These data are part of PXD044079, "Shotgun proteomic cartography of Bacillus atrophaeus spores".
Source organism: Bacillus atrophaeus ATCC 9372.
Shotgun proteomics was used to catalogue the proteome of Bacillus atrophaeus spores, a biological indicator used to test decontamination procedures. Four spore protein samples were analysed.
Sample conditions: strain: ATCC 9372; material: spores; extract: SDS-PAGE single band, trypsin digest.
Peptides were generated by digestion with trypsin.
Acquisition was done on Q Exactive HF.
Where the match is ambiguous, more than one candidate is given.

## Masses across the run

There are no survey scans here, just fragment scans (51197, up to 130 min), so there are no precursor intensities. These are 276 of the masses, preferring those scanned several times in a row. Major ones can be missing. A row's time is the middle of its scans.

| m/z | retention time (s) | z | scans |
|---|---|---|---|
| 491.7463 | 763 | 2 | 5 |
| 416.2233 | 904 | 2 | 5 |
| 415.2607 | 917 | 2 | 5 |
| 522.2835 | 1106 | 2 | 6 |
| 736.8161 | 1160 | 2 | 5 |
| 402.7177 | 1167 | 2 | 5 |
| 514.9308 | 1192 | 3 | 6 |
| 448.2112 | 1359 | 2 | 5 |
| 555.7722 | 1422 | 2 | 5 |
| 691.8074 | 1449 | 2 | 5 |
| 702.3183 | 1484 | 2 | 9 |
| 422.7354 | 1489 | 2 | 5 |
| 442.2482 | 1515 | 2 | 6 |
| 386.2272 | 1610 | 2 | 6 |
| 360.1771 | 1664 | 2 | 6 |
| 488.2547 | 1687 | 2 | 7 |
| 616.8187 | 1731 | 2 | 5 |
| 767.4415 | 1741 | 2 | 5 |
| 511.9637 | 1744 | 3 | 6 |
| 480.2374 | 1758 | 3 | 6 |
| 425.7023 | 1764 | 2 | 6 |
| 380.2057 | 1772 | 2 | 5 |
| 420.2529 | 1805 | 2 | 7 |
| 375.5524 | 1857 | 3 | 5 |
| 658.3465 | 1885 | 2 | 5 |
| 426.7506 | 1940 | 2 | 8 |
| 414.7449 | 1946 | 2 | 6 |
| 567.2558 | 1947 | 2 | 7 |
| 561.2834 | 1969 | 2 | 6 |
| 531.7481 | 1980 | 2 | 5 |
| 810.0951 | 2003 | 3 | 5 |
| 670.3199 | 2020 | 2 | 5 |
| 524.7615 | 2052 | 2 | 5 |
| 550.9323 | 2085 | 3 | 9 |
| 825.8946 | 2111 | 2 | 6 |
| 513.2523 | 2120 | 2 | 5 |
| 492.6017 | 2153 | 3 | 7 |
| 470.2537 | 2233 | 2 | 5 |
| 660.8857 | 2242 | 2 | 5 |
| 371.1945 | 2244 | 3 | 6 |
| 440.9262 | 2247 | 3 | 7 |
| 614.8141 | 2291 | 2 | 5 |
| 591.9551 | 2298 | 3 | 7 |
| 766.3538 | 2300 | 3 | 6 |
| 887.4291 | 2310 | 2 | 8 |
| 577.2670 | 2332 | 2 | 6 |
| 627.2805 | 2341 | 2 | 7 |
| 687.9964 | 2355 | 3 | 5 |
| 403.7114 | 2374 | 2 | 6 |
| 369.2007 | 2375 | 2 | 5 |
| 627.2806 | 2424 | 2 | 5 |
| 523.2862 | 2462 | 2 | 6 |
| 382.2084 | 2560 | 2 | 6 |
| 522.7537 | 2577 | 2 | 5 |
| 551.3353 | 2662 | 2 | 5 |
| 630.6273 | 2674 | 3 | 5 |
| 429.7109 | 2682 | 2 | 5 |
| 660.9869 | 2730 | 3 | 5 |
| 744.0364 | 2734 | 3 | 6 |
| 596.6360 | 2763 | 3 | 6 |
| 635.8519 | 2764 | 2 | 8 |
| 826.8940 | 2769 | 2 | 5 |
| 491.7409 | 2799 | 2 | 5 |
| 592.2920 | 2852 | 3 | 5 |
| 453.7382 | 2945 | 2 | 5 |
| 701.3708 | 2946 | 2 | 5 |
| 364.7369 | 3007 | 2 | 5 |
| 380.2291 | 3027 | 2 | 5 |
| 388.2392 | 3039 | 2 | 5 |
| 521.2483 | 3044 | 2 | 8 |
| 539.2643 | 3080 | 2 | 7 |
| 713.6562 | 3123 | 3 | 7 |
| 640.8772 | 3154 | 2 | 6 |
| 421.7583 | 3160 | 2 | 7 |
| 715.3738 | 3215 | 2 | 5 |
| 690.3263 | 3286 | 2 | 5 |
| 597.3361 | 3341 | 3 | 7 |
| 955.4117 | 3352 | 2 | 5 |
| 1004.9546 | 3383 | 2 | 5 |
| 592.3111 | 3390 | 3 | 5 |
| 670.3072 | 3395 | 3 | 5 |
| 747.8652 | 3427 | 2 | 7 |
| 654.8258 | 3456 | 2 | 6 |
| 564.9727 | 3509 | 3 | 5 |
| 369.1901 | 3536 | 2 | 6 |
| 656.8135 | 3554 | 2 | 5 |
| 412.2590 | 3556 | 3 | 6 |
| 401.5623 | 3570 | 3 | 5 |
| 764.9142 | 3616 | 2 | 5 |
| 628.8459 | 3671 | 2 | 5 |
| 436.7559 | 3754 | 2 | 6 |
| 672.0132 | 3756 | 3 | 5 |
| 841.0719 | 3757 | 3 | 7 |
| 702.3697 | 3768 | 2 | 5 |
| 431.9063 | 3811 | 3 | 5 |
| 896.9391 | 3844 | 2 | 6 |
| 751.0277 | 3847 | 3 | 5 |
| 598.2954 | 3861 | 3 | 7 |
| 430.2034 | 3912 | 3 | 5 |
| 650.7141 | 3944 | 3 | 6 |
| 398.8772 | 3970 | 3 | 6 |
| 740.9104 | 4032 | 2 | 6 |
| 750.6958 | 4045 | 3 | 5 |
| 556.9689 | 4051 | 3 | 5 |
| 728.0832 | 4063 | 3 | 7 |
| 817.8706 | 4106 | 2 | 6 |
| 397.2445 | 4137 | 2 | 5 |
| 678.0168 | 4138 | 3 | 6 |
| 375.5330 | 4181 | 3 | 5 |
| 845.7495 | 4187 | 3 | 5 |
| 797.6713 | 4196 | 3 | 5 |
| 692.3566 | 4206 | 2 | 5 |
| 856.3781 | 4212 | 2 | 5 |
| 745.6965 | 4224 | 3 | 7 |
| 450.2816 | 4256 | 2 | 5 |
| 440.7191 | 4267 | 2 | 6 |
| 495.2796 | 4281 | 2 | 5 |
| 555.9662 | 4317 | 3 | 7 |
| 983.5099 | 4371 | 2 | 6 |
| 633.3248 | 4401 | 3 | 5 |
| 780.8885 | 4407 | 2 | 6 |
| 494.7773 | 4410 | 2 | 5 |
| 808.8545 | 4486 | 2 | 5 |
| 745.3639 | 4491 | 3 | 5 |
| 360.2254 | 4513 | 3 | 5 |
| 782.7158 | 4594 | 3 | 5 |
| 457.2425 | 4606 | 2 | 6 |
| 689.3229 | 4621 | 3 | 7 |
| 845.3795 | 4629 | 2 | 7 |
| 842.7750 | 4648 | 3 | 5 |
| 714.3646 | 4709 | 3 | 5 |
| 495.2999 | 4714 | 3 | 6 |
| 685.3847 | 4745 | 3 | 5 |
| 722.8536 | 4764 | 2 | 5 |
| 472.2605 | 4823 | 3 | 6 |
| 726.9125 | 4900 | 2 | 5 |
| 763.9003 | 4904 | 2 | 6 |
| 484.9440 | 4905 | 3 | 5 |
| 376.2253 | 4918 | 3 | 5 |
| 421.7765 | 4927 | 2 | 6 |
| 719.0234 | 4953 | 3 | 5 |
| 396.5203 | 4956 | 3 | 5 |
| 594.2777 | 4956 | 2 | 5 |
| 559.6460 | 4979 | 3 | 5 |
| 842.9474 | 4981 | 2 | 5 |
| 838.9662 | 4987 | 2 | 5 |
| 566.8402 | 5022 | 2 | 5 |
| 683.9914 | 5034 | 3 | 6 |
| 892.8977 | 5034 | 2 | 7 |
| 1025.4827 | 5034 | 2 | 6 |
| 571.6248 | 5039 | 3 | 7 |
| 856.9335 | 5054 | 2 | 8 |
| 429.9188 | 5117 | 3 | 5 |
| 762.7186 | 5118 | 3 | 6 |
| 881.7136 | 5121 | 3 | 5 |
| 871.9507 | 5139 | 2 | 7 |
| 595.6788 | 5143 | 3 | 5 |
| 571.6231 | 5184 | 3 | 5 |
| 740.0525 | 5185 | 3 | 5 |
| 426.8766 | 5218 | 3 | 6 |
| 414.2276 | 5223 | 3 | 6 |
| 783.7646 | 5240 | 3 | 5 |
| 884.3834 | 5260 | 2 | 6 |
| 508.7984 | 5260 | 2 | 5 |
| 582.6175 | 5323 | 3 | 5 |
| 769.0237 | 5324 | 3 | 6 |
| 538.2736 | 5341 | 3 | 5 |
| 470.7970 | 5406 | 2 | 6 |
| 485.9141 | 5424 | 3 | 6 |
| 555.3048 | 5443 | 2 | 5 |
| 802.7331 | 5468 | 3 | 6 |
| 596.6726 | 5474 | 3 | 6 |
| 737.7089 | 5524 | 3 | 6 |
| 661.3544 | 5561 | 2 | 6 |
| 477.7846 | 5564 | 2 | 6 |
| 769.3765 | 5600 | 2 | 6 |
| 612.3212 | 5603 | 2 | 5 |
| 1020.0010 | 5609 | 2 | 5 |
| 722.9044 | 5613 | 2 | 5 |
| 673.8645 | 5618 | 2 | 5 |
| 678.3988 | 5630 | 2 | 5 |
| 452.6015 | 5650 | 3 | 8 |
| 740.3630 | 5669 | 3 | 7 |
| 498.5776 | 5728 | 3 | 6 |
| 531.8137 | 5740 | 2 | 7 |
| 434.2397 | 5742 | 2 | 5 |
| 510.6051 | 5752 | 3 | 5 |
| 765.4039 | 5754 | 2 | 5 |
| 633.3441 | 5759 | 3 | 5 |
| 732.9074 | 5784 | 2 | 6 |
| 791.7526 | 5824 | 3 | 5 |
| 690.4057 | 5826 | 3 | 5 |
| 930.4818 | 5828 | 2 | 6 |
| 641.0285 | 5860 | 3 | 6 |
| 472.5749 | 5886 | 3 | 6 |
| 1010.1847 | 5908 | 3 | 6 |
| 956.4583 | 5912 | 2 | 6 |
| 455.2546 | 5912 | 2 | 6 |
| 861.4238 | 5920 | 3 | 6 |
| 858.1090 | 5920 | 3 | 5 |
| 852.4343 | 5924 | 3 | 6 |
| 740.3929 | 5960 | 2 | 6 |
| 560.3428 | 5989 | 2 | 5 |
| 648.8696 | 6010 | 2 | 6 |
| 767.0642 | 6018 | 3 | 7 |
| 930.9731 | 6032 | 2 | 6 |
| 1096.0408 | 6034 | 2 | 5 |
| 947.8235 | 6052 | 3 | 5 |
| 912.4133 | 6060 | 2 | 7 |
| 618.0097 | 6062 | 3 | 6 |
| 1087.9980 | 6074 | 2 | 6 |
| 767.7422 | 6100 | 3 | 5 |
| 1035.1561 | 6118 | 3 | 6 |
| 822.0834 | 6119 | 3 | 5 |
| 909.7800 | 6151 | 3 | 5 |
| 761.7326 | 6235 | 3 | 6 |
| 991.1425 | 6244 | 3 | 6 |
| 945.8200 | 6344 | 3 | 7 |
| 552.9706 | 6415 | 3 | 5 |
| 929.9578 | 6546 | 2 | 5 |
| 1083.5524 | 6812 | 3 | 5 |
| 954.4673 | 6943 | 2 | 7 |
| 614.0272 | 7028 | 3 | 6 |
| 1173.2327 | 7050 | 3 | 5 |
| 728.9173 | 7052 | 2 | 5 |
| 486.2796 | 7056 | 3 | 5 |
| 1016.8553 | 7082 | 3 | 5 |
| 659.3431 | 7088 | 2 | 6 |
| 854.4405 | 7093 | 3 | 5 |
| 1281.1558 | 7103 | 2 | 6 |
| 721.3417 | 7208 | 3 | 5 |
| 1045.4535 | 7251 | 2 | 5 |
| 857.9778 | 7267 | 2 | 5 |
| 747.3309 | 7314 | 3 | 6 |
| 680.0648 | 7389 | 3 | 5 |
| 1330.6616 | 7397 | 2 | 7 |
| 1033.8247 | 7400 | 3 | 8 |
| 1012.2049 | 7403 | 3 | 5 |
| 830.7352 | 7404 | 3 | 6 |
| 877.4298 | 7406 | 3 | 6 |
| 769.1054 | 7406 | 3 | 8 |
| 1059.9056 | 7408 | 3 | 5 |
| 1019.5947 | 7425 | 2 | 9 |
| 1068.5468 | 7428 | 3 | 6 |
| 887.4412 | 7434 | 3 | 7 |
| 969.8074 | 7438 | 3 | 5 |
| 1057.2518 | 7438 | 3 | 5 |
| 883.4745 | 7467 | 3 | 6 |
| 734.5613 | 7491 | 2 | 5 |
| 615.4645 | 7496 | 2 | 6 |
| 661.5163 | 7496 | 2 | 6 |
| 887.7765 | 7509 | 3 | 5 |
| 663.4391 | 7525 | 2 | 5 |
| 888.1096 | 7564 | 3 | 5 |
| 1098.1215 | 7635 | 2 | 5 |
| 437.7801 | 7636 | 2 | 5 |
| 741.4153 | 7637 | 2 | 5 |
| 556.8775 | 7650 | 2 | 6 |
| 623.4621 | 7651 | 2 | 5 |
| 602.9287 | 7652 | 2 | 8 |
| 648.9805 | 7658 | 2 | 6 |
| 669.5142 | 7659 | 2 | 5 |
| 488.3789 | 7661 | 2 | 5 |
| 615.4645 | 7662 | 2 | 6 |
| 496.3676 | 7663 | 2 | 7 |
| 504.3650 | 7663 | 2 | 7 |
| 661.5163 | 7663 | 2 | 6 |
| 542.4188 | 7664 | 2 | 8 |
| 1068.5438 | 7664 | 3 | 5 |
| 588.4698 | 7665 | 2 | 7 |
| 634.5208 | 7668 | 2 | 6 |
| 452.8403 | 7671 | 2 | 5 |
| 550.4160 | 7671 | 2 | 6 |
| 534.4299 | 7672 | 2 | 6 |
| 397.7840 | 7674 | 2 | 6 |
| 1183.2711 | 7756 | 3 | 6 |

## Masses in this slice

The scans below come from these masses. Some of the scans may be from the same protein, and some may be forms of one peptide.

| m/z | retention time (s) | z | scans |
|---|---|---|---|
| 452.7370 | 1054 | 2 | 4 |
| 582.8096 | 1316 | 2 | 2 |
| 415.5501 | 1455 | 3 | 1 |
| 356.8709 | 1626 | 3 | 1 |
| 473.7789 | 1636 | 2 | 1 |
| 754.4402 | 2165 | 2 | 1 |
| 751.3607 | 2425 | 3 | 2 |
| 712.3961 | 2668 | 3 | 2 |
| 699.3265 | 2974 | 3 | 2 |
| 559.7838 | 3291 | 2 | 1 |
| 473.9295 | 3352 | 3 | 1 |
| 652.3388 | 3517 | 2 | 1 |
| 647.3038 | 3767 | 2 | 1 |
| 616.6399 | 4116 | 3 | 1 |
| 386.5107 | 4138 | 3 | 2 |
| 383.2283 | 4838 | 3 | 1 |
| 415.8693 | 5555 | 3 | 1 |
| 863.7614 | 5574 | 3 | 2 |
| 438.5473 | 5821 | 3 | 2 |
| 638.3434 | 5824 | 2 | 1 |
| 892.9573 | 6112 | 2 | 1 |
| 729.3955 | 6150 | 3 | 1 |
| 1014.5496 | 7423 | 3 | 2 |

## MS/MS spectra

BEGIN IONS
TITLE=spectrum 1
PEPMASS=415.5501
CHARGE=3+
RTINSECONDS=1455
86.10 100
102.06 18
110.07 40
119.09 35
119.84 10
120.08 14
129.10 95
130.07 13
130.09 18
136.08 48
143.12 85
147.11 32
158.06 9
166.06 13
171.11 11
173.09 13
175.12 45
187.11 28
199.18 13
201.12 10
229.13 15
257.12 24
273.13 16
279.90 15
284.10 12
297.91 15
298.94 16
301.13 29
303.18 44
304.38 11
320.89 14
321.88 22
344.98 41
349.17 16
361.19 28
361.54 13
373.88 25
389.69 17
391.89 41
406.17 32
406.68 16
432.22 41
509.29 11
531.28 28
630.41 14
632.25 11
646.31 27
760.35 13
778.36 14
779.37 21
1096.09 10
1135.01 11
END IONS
Peptide call: YHGLKDVEQR - almost certain
From: Lysine--tRNA ligase (lysS, A0ABN3ZEX4)
Annotation:
imm L/I 86.10
imm Y 136.08
y1+ 175.12
y2+ 303.18
y3+ 432.22
imm H 110.07
b2+ 301.13
y9+++ 361.19
y4+ 531.28
y5+ 646.31
imm E 102.06
a2+ 273.13
b6-NH3++ 349.17

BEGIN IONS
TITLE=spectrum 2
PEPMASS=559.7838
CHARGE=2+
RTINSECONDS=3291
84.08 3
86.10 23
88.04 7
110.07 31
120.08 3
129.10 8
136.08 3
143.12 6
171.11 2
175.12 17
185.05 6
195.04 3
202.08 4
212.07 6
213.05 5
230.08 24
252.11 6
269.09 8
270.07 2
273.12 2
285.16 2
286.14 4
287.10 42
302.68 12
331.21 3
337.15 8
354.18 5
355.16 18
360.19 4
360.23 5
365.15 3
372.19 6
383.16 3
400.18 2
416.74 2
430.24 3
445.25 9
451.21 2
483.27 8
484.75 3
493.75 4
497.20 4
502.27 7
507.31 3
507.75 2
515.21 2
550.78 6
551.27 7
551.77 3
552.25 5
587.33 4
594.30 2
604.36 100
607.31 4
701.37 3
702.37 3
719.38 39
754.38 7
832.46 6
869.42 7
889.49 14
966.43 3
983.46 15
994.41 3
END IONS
Peptide call: DNGIDPFGKR - almost certain
From: Lysine--tRNA ligase (lysS, A0ABN3ZEX4)
Annotation:
y5+ 604.36
b3+ 287.10
y6+ 719.38
b2+ 230.08
imm L/I 86.10
y1+ 175.12
y8+ 889.49
y5++ 302.68
y8++ 445.25
b3-H2O+ 269.09
precursor-NH3++ 551.27
y9++ 502.27
a1+ 88.04
precursor-H2O++ 550.78
y7+ 832.46
internal-GI-CO 143.12
b2-H2O+ 212.07
a4+ 372.19
y3+ 360.23
b2-NH3+ 213.05
y6++ 360.19
a2+ 202.08
internal-GID 286.14
y9-NH3++ 493.75
y5-NH3+ 587.33
b5-H2O+ 497.20
imm K-NH3 84.08
y4+ 507.31
b4-NH3+ 383.16
y6-H2O+ 701.37
imm F 120.08
b4+ 400.18
b3-NH3+ 270.07
y7++ 416.74
internal-GI 171.11
internal-NGI 285.16
b5+ 515.21

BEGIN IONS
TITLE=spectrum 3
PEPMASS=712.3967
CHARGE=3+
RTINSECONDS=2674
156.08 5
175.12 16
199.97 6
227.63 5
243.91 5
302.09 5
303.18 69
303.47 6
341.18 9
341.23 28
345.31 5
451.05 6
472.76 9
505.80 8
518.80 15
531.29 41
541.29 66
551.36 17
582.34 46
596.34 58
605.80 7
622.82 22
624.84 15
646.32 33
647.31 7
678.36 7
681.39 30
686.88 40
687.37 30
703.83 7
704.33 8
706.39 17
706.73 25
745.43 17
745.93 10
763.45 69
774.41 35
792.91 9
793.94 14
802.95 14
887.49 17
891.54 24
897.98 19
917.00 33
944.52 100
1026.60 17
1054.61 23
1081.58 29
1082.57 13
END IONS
Compared with scan 1, the neutral mass is about 890.54 Da heavier. The peaks in common include that scan's y1+, y2+, y4+ and y5+.
Peptide call: ALRPLPDKYHGLKDVEQR - almost certain
From: Lysine--tRNA ligase (lysS, A0ABN3ZEX4)
Annotation:
y8+ 944.52
b7+ 763.45
y2+ 303.18
y9++ 541.29
b10++ 596.34
y4+ 531.29
y11++ 686.88
y6+ 774.41
y5+ 646.32
b16++ 917.00
b12++ 681.39
y9+ 1081.58
b3+ 341.23
precursor-NH3+++ 706.73
b8+ 891.54
b9+ 1054.61
y10++ 622.82
y15++ 897.98
b13++ 745.43
b5+ 551.36
y7+ 887.49
a9+ 1026.60
precursor-H2O+++ 706.39
y1+ 175.12
b11++ 624.84
b9-H2O++ 518.80
b14++ 802.95
b14-H2O++ 793.94
y13++ 792.91
internal-PDK 341.18
y8++ 472.76
y11-NH3++ 678.36

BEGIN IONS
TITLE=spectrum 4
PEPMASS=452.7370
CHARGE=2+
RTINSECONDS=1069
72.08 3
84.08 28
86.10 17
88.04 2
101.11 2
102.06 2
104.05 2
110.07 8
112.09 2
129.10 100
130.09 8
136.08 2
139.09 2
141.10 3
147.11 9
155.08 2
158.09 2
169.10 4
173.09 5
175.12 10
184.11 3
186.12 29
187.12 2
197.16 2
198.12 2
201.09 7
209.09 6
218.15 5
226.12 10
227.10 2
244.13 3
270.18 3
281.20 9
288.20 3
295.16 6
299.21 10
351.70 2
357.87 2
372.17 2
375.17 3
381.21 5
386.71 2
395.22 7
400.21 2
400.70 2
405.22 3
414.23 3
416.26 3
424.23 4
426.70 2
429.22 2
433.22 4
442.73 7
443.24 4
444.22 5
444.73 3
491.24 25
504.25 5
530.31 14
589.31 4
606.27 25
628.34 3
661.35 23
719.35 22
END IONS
Peptide call: DKMNQLR - almost certain
From: Lysine--tRNA ligase (lysS, A0ABN3ZEX4)
Annotation:
imm K-NH3 84.08
y5+ 661.35
imm L/I 86.10
y4+ 530.31
b2-H2O+ 226.12
y1+ 175.12
y6++ 395.22
precursor-NH3++ 444.22
b2+ 244.13
y2+ 288.20
y3+ 416.26
b3+ 375.17
a1+ 88.04
y1-NH3+ 158.09
y6-NH3++ 386.71
imm M 104.05
imm R-NH3 112.09
b2-NH3+ 227.10
imm K 101.11

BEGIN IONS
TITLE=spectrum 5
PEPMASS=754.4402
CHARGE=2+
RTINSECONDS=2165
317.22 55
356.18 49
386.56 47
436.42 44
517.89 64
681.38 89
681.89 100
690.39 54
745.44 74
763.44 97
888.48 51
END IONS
Compared with scan 3, this peptide measures about 627.30 Da lighter. Recurring here: scan 3's b7+ and b12++. Moved by the same mass: that scan's y8+ to 317.22 (y3+ here).
Peptide call: ALRPLPDKYHGLK - highly likely
From: Lysine--tRNA ligase (lysS, A0ABN3ZEX4)
Annotation:
b12++ isotope 681.89
b7+ 763.44
b12++ 681.38
y6+ 745.44
y3+ 317.22

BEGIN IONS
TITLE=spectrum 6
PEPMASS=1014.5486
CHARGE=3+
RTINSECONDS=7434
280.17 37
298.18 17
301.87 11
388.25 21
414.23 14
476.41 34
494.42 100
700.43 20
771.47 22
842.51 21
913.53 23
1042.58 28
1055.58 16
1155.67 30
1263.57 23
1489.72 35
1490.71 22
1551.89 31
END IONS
Peptide call: no reliable match
Part of the spectrum fits: IGMTQVFAENGDLIPVTVIEAAANVVLQK/3 at m/z 1014.21, with y3+ 388.25, y6+ 700.43, y7+ 771.47, y8+ 842.51, y11+ 1155.67, b12+ 1263.57

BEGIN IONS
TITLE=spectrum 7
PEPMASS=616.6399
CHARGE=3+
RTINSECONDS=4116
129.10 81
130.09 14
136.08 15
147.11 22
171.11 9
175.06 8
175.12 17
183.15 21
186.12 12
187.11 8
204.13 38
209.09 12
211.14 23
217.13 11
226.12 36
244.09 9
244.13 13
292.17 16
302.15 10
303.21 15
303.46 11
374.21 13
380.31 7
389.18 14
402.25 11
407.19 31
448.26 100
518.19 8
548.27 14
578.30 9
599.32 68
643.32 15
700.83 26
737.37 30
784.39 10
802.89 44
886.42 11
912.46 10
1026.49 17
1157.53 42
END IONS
Peptide call: DKMNQLRDNGIDPFGK - highly likely
From: Lysine--tRNA ligase (lysS, A0ABN3ZEX4)
Annotation:
y4+ 448.26
y1-H2O+ 129.10
y14++ 802.89
y2+ 204.13
b2-H2O+ 226.12
y13++ 737.37
b12++ 700.83
y1+ 147.11
b11++ 643.32
y1-NH3+ 130.09
b2+ 244.13
y2-H2O+ 186.12
internal-PFG 302.15
y15+++ 578.30
y2-NH3+ 187.11

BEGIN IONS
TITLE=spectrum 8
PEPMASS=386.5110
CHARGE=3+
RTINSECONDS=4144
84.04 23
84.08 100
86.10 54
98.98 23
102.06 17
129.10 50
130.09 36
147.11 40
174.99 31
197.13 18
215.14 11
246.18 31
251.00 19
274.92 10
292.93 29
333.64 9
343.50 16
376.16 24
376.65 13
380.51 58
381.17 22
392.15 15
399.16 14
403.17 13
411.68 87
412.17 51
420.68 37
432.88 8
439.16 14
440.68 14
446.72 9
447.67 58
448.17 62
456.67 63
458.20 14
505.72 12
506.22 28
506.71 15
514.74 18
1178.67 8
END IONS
Peptide call: no confident match

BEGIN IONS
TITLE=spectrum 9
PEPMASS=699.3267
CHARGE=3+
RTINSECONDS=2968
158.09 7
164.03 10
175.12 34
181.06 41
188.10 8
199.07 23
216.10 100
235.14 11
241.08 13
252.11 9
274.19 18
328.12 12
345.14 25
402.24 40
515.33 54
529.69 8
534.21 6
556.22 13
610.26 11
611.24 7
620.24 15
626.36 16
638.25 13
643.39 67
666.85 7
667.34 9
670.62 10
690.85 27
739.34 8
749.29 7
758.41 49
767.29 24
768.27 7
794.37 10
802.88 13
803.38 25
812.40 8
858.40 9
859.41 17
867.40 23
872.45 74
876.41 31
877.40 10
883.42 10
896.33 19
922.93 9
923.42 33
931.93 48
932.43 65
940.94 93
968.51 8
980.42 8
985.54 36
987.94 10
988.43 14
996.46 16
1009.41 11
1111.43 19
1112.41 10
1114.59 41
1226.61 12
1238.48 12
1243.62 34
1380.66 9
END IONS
Peptide call: SQEEQNHEELNDQLQVR - almost certain
From: Lysine--tRNA ligase (lysS, A0ABN3ZEX4)
Annotation:
b2+ 216.10
y15++ 940.94
y7+ 872.45
y5+ 643.39
y15-NH3++ 932.43
y4+ 515.33
y6+ 758.41
y15-H2O++ 931.93
y9+ 1114.59
y3+ 402.24
y8+ 985.54
y10+ 1243.62
y1+ 175.12
y14++ 876.41
y11++ 690.85
b3+ 345.14
y13-NH3++ 803.38
b2-NH3+ 199.07
y14-H2O++ 867.40
b9+ 1111.43
y2+ 274.19
y5-NH3+ 626.36
y16-NH3++ 996.46
b9++ 556.22
y13-H2O++ 802.88
y10-NH3+ 1226.61
b3-NH3+ 328.12
internal-NH 252.11
a2+ 188.10
y8-NH3+ 968.51
y1-NH3+ 158.09

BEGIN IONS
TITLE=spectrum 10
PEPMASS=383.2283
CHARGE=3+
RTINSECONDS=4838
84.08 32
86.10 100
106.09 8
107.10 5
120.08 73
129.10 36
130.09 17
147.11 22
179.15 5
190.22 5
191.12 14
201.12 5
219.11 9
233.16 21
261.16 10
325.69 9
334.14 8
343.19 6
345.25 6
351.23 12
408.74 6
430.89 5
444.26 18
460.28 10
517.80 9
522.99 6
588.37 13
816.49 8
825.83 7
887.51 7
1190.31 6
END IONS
Peptide call: LFADLKDVVK - almost certain
From: Serine protein kinase (BATR1942_02085, A0ABM5LUF4)
Annotation:
imm L/I 86.10
imm F 120.08
y1-H2O+ 129.10
imm K-NH3 84.08
y1+ 147.11
a2+ 233.16
y8++ 444.26
y1-NH3+ 130.09
internal-FA-CO 191.12
y5+ 588.37
y6++ 351.23
y4+ 460.28
b2+ 261.16
internal-FA 219.11
y9++ 517.80
y7+ 816.49
internal-FAD 334.14
y8+ 887.51
internal-KDV 343.19
y3+ 345.25
y7++ 408.74

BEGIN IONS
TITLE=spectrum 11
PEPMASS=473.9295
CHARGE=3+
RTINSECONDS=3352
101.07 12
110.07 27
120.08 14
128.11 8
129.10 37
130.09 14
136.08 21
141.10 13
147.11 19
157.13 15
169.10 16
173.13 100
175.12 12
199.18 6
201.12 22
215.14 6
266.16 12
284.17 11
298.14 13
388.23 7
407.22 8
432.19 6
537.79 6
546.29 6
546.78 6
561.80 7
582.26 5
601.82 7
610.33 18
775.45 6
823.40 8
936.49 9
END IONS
Peptide call: TVPAEFHQLIHK - highly likely
From: Beta-ketoacyl-[acyl-carrier-protein] synthase III (fabH, A0ABN3Z6N6)
Annotation:
a2+ 173.13
y1-H2O+ 129.10
imm H 110.07
b2+ 201.12
y1+ 147.11
y10++ 610.33
internal-PA 169.10
imm F 120.08
y1-NH3+ 130.09
internal-PA-CO 141.10
internal-PAE 298.14
imm Q 101.07
y2-H2O+ 266.16
y2+ 284.17
y10+++ 407.22
y10-NH3++ 601.82
y9++ 561.80
y6++ 388.23
y6+ 775.45
internal-PAEFH 582.26

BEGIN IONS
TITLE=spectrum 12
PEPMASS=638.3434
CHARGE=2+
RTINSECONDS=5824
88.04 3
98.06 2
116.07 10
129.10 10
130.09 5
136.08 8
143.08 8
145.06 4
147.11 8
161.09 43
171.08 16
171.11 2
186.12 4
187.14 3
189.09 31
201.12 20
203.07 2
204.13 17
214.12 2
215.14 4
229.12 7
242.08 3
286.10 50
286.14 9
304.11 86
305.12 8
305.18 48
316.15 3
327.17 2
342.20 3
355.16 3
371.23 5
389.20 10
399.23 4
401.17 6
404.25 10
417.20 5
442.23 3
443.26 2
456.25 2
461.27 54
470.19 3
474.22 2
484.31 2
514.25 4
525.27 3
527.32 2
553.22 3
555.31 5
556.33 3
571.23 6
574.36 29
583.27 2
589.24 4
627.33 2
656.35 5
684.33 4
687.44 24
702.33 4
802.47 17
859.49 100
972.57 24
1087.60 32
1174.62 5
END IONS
Peptide call: TSDLGDLIGVTGK - almost certain
From: Lysine--tRNA ligase (lysS, A0ABN3ZEX4)
Annotation:
y9+ 859.49
b3+ 304.11
y5+ 461.27
b3-H2O+ 286.10
y3+ 305.18
a2+ 161.09
y11+ 1087.60
b2+ 189.09
y6+ 574.36
y7+ 687.44
y10+ 972.57
internal-VT 201.12
y2+ 204.13
y8+ 802.47
b2-H2O+ 171.08
y4+ 404.25
y1-H2O+ 129.10
a4+ 389.20
internal-DLG 286.14
y1+ 147.11
internal-DL 229.12
b6-H2O+ 571.23
internal-DLGD 401.17
y12+ 1174.62
b4+ 417.20
internal-IGVT 371.23
y1-NH3+ 130.09
b6+ 589.24
b7+ 702.33
y2-H2O+ 186.12
internal-LGDL 399.23
internal-SDL 316.15
imm D 88.04
internal-DLI 342.20
internal-LG 171.11
internal-SD 203.07
b5+ 474.22
y5-H2O+ 443.26

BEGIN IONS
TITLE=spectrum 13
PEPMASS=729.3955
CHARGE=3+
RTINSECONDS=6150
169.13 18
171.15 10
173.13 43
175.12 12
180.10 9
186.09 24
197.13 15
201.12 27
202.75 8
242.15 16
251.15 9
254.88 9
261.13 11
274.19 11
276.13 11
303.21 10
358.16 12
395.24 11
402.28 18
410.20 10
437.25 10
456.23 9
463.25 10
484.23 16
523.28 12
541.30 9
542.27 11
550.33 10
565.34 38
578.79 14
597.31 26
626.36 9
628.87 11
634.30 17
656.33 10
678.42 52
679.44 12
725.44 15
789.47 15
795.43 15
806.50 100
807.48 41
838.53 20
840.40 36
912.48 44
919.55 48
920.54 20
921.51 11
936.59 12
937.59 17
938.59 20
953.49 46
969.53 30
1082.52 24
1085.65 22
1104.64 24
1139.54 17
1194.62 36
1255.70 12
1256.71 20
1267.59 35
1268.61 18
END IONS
Peptide call: AGFAHLQDLEGQIQIYVRK - almost certain
From: Lysine--tRNA ligase (lysS, A0ABN3ZEX4)
Annotation:
y5+ 678.42
b9+ 953.49
y4+ 565.34
b8+ 840.40
b12+ 1267.59
b6+ 597.31
internal-GQ 186.09
b10+ 1082.52
y9+ 1104.64
y3+ 402.28
b11+ 1139.54
b12++ 634.30
internal-LQ 242.15
b5+ 484.23
y13++ 795.43
y6-NH3+ 789.47
internal-DLE 358.16
b3+ 276.13
y6-NH3++ 395.24
y2+ 303.21
a5+ 456.23
internal-HL 251.15

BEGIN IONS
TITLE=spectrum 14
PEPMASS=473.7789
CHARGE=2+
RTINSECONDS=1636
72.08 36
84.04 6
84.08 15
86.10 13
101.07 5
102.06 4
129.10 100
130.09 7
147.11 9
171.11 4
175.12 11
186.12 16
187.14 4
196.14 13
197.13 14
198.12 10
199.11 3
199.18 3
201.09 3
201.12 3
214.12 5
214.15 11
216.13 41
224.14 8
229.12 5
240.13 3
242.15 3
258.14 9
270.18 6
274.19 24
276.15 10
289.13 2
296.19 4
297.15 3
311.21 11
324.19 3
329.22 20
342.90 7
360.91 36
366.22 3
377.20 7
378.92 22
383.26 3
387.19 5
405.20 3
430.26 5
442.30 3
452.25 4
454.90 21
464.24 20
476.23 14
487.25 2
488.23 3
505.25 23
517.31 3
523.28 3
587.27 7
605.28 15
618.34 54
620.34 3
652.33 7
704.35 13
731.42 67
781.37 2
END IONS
Peptide call: SKIIQAMR - almost certain
From: Lysine--tRNA ligase (lysS, A0ABN3ZEX4)
Annotation:
y6+ 731.42
y5+ 618.34
b2+ 216.13
y4+ 505.25
b3+ 329.22
imm K-NH3 84.08
imm L/I 86.10
y1+ 175.12
b3-H2O+ 311.21
b2-H2O+ 198.12
y3+ 377.20
imm Q-NH3 84.04
y7++ 430.26
imm Q 101.07
y4-NH3+ 488.23
b2-NH3+ 199.11
b4+ 442.30
y2-NH3+ 289.13

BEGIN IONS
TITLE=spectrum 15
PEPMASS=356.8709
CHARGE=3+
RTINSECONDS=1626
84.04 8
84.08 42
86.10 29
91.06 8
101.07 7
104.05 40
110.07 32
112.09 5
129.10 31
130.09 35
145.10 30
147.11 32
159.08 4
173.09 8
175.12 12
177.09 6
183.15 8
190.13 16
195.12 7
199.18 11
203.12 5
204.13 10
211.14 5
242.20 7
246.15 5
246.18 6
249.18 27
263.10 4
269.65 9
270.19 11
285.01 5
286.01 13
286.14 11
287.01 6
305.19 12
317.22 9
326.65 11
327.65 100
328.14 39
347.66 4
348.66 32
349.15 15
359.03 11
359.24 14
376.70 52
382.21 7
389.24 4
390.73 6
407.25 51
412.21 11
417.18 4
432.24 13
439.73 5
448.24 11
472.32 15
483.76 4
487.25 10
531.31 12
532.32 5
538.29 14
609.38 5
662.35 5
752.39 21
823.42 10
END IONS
Peptide call: RLHMVDAVK - almost certain
From: Lysine--tRNA ligase (lysS, A0ABN3ZEX4)
Annotation:
b6++ 376.70
b3+ 407.25
imm K-NH3 84.08
imm M 104.05
y1-NH3+ 130.09
imm H 110.07
y1+ 147.11
y1-H2O+ 129.10
imm L/I 86.10
b6+ 752.39
b4+ 538.29
y4+ 432.24
y5+ 531.31
y8-NH3++ 448.24
b7++ 412.21
b2+ 270.19
internal-VDA 286.14
b7+ 823.42
b3++ 204.13
b4++ 269.65
y3+ 317.22
a2+ 242.20
b3-H2O++ 195.12
y2+ 246.18
imm R-NH3 112.09
y6+ 662.35
internal-MVDA 417.18
b3-H2O+ 389.24

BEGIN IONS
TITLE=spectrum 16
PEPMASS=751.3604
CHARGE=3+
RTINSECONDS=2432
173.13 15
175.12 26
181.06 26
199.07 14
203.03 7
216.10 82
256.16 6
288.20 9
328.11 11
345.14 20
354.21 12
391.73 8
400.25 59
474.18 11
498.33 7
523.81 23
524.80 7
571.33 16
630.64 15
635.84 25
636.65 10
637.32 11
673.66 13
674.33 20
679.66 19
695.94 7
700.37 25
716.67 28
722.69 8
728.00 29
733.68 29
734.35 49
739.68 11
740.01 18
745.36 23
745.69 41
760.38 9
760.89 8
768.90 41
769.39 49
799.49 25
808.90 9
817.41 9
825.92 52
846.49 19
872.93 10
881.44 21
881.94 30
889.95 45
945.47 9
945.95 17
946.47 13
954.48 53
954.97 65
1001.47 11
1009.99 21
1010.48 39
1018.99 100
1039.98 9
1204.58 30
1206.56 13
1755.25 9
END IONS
Relative to scan 9, the neutral mass is about 156.10 Da heavier. The peaks in common include that scan's b2+, b3+ and y1+. Shifted by that mass, divided by the ion's charge: that scan's y5+ to 799.49 (y6+ here), y11++ to 768.90 (y12++ here), y14++ to 954.48 (y15++ here), y15++ to 1018.99 (y16++ here).
Peptide call: SQEEQNHEELNDQLQVRR - almost certain
From: Lysine--tRNA ligase (lysS, A0ABN3ZEX4)
Annotation:
y16++ 1018.99
b2+ 216.10
y6++ 400.25
y15++ 954.48
y13++ 825.92
y12++ isotope 769.39
y14++ 889.95
precursor-NH3+++ 745.69
y12++ 768.90
y16-NH3++ 1010.48
y14-NH3++ isotope 881.94
y1+ 175.12
y6+ 799.49
y11++ 700.37
y10++ 635.84
precursor-H2O+++ 745.36
y14-NH3++ 881.44
y16-H2O++ 1009.99
b3+ 345.14
y16+++ 679.66
y15-NH3++ 945.95
y9++ 571.33
b2-NH3+ 199.07
b4+ 474.18
b3-NH3+ 328.11
y13-NH3++ 817.41
y12-NH3++ 760.38
y6-NH3++ 391.73

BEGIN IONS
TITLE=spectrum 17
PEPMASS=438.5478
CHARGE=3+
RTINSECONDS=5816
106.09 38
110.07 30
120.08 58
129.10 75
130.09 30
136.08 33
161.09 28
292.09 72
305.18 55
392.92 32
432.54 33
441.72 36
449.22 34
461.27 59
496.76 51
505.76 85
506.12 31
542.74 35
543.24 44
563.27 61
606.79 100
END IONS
Peptide call: TSDLGDLIGVTGK with a calcium ion in place of two protons (+37.947 Da); the site is not settled - highly likely
From: Lysine--tRNA ligase (lysS, A0ABN3ZEX4)
Annotation:
y12++ 606.79
y10++ 505.76
y1-H2O+ 129.10
y11++ 563.27
y5+ 461.27
y3+ 305.18
y10-H2O++ 496.76
y9++ 449.22
precursor-H2O+++ 432.54
y1-NH3+ 130.09
a2+ 161.09

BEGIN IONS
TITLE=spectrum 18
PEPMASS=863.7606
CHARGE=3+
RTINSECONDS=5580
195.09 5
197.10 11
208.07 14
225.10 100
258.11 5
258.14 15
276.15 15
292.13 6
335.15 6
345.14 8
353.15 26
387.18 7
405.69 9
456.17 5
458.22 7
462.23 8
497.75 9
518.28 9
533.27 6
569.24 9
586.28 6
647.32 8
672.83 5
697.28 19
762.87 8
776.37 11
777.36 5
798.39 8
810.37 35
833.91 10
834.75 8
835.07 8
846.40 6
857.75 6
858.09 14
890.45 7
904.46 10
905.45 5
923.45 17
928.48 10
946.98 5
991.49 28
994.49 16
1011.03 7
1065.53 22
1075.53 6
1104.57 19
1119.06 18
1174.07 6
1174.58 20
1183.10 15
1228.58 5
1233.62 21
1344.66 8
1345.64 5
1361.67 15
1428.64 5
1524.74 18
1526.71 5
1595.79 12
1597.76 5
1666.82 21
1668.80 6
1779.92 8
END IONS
Peptide call: SHQSEQIIAAYQELSKEELEEK - almost certain
From: Lysine--tRNA ligase (lysS, A0ABN3ZEX4)
Annotation:
b2+ 225.10
b7+ 810.37
y8+ 991.49
b3+ 353.15
b10+ 1065.53
y14+ 1666.82
y10+ 1233.62
y20-NH3++ 1174.58
b6+ 697.28
y9+ 1104.57
y19++ 1119.06
y12+ 1524.74
b8+ 923.45
b9+ 994.49
y20++ 1183.10
y2+ 276.15
y2-H2O+ 258.14
y11+ 1361.67
precursor-NH3+++ 858.09
y13+ 1595.79
y6+ 776.37
a2+ 197.10
y14++ 833.91
y7+ 904.46
b9++ 497.75
y4+ 518.28
b7++ 405.69
b5+ 569.24
y11-NH3+ 1344.66
y15+ 1779.92
internal-QSE 345.14
b8++ 462.23
y13++ 798.39
y21+++ 834.75
y5+ 647.32
y12++ 762.87
y15++ 890.45
y17++ 1011.03
internal-SEQI 458.22
y3-H2O+ 387.18
internal-YQ 292.13
precursor-H2O+++ 857.75
b3-H2O+ 335.15
y20-H2O++ 1174.07
b15-NH3+ 1668.80
b10++ 533.27
y18++ 1075.53
b11+ 1228.58
y16++ 946.98
internal-EQ 258.11
b8-H2O+ 905.45
y11-NH3++ 672.83

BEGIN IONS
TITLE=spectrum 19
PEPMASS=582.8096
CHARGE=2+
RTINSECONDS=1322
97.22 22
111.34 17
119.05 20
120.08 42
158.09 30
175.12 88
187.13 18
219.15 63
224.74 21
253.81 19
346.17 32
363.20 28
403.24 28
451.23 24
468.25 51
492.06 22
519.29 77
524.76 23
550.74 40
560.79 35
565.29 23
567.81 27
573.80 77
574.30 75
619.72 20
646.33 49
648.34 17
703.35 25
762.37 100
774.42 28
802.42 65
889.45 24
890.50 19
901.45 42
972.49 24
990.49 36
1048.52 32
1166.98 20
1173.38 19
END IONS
Peptide call: VFRNEGVSTR - almost certain
From: Lysine--tRNA ligase (lysS, A0ABN3ZEX4)
Annotation:
y7+ 762.37
y1+ 175.12
y5+ 519.29
precursor-H2O++ 573.80
precursor-NH3++ 574.30
b7+ 802.42
a2+ 219.15
b5+ 646.33
imm F 120.08
y8-NH3+ 901.45
b9+ 990.49
y9-NH3+ 1048.52
y3-NH3+ 346.17
y1-NH3+ 158.09
b3+ 403.24
a7+ 774.42
y3+ 363.20
b6+ 703.35
b8+ 889.45
b9-H2O+ 972.49
y8-NH3++ 451.23
y9-NH3++ 524.76

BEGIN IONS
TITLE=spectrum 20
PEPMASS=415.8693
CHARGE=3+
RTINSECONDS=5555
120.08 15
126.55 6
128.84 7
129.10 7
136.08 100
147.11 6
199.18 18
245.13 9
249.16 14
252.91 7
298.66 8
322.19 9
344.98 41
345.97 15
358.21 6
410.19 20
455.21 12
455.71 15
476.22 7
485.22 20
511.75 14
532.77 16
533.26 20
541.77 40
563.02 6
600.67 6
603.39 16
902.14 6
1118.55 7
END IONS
Peptide call: YIQRYMDEK - more likely than not
From: Aminoglycoside 6-adenylyltransferase (BATR1942_06855, A0ABM5LX90), if the peptide is right
Annotation:
imm Y 136.08
y8++ 541.77
y7++ 485.22
precursor-NH3+++ 410.19
y8-NH3++ 533.26
y8-H2O++ 532.77
a2+ 249.16
y7-H2O++ 476.22
y1-H2O+ 129.10
y1+ 147.11

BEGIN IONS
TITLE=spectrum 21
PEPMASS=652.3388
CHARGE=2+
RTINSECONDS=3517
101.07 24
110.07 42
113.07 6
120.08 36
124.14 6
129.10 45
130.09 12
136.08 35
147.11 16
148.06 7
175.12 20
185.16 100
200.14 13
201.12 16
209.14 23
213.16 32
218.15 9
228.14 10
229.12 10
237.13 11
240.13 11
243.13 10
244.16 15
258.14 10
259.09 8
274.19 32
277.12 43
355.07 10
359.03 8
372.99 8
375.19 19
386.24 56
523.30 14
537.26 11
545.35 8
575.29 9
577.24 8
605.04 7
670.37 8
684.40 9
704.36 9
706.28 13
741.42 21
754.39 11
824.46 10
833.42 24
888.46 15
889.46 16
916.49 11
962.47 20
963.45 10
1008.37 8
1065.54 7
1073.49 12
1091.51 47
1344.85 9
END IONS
Peptide call: LVEEYFHPAAK - almost certain
From: Serine protein kinase (BATR1942_02085, A0ABM5LUF4)
Annotation:
a2+ 185.16
y4+ 386.24
y9+ 1091.51
y1-H2O+ 129.10
imm H 110.07
imm F 120.08
imm Y 136.08
b2+ 213.16
y7+ 833.42
y8+ 962.47
y1+ 147.11
y2-NH3+ 201.12
y5+ 523.30
y2-H2O+ 200.14
y1-NH3+ 130.09
y9-H2O+ 1073.49
y9-H2O++ 537.26
internal-PAA 240.13
internal-VE 229.12
y2+ 218.15
y6+ 670.37
internal-EE 259.09
internal-EYFH 577.24

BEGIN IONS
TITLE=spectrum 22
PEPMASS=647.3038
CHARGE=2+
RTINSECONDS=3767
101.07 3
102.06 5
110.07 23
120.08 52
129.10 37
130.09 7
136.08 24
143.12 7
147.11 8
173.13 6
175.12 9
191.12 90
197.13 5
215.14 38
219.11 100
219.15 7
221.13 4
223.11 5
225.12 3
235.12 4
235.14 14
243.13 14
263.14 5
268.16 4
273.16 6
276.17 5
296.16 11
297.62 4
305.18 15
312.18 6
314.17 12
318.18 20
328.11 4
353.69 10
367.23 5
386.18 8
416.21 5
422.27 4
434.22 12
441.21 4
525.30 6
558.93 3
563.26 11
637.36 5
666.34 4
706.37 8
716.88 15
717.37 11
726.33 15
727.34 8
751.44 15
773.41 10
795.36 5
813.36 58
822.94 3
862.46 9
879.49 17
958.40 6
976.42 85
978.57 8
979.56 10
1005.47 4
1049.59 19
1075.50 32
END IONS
Peptide call: AFVYSYEESAK - almost certain
From: Serine protein kinase (BATR1942_02085, A0ABM5LUF4)
Annotation:
b2+ 219.11
a2+ 191.12
y8+ 976.42
y7+ 813.36
imm F 120.08
y1-H2O+ 129.10
y9+ 1075.50
imm Y 136.08
b3+ 318.18
y3+ 305.18
y6+ 726.33
internal-VY-CO 235.14
y4+ 434.22
y5+ 563.26
y1+ 147.11
y1-NH3+ 130.09
y8-H2O+ 958.40
imm E 102.06
internal-VY 263.14
Likely co-fragmented peptide: EIAVQSEIFKK/2 at m/z 646.37, with b2+ 243.13, b3+ 314.17, y3+ 422.27, y6+ 751.44, y7+ 879.49, y9+ 1049.59

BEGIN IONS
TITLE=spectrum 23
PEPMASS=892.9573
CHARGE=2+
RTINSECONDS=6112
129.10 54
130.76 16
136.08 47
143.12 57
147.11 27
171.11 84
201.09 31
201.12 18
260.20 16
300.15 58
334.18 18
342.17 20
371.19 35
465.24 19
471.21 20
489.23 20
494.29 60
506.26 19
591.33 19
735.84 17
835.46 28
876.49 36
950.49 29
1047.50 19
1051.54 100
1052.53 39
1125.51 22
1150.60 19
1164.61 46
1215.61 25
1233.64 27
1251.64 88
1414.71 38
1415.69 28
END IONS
Peptide call: GLEAYSLTDNGAVYAIK - almost certain
From: Serine protein kinase (BATR1942_02085, A0ABM5LUF4)
Annotation:
y10+ 1051.54
y12+ 1251.64
b2+ 171.11
y4+ 494.29
b3+ 300.15
a2+ 143.12
y1-H2O+ 129.10
imm Y 136.08
y11+ 1164.61
y13+ 1414.71
b4+ 371.19
internal-EA 201.09
y9+ 950.49
y8+ 835.46
y12-H2O+ 1233.64
y1+ 147.11
internal-AVY 334.18
internal-SL 201.12
y2+ 260.20

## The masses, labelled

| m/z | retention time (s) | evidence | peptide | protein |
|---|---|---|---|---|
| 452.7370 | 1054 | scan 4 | DKMNQLR | lysS |
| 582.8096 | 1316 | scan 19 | VFRNEGVSTR | lysS |
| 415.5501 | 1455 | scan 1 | YHGLKDVEQR | lysS |
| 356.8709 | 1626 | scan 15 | RLHMVDAVK | lysS |
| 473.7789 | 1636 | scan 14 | SKIIQAMR | lysS |
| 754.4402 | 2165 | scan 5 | ALRPLPDKYHGLK | lysS |
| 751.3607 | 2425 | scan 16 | SQEEQNHEELNDQLQVRR | lysS |
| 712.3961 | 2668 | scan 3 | ALRPLPDKYHGLKDVEQR | lysS |
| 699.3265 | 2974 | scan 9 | SQEEQNHEELNDQLQVR | lysS |
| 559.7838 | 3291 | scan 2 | DNGIDPFGKR | lysS |
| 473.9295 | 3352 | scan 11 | TVPAEFHQLIHK | fabH |
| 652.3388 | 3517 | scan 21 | LVEEYFHPAAK | Serine protein kinase (A0ABM5LUF4) |
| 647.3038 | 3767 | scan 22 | AFVYSYEESAK | Serine protein kinase (A0ABM5LUF4) |
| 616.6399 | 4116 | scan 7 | DKMNQLRDNGIDPFGK | lysS |
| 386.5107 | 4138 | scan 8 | unassigned | - |
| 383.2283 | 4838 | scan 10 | LFADLKDVVK | Serine protein kinase (A0ABM5LUF4) |
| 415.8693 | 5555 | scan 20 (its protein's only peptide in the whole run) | YIQRYMDEK (uncertain) | Aminoglycoside 6-adenylyltransferase (A0ABM5LX90), if the peptide is right (rests on one peptide) |
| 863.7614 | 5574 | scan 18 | SHQSEQIIAAYQELSKEELEEK | lysS |
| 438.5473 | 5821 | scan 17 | TSDLGDLIGVTGK with a calcium ion in place of two protons (+37.947 Da); the site is not settled | lysS |
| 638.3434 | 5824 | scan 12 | TSDLGDLIGVTGK | lysS |
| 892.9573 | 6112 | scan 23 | GLEAYSLTDNGAVYAIK | Serine protein kinase (A0ABM5LUF4) |
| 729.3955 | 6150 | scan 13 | AGFAHLQDLEGQIQIYVRK | lysS |
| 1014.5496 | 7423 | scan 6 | unassigned | - |

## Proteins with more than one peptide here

- Scans 1, 2, 3, 4, 5, 7, 9, 12, 13, 14, 15, 16, 17, 18 and 19: 14 peptides of Lysine--tRNA ligase (lysS, A0ABN3ZEX4). These scans cover residues 2-36, 40-61, 80-98, 111-123, 145-162, 184-191, 257-266 and 322-330 of its 499 residues.
- Scans 10, 21, 22 and 23: 4 peptides of Serine protein kinase (BATR1942_02085, A0ABM5LUF4). These scans cover residues 79-89, 118-134, 479-489 and 575-584 of its 631 residues.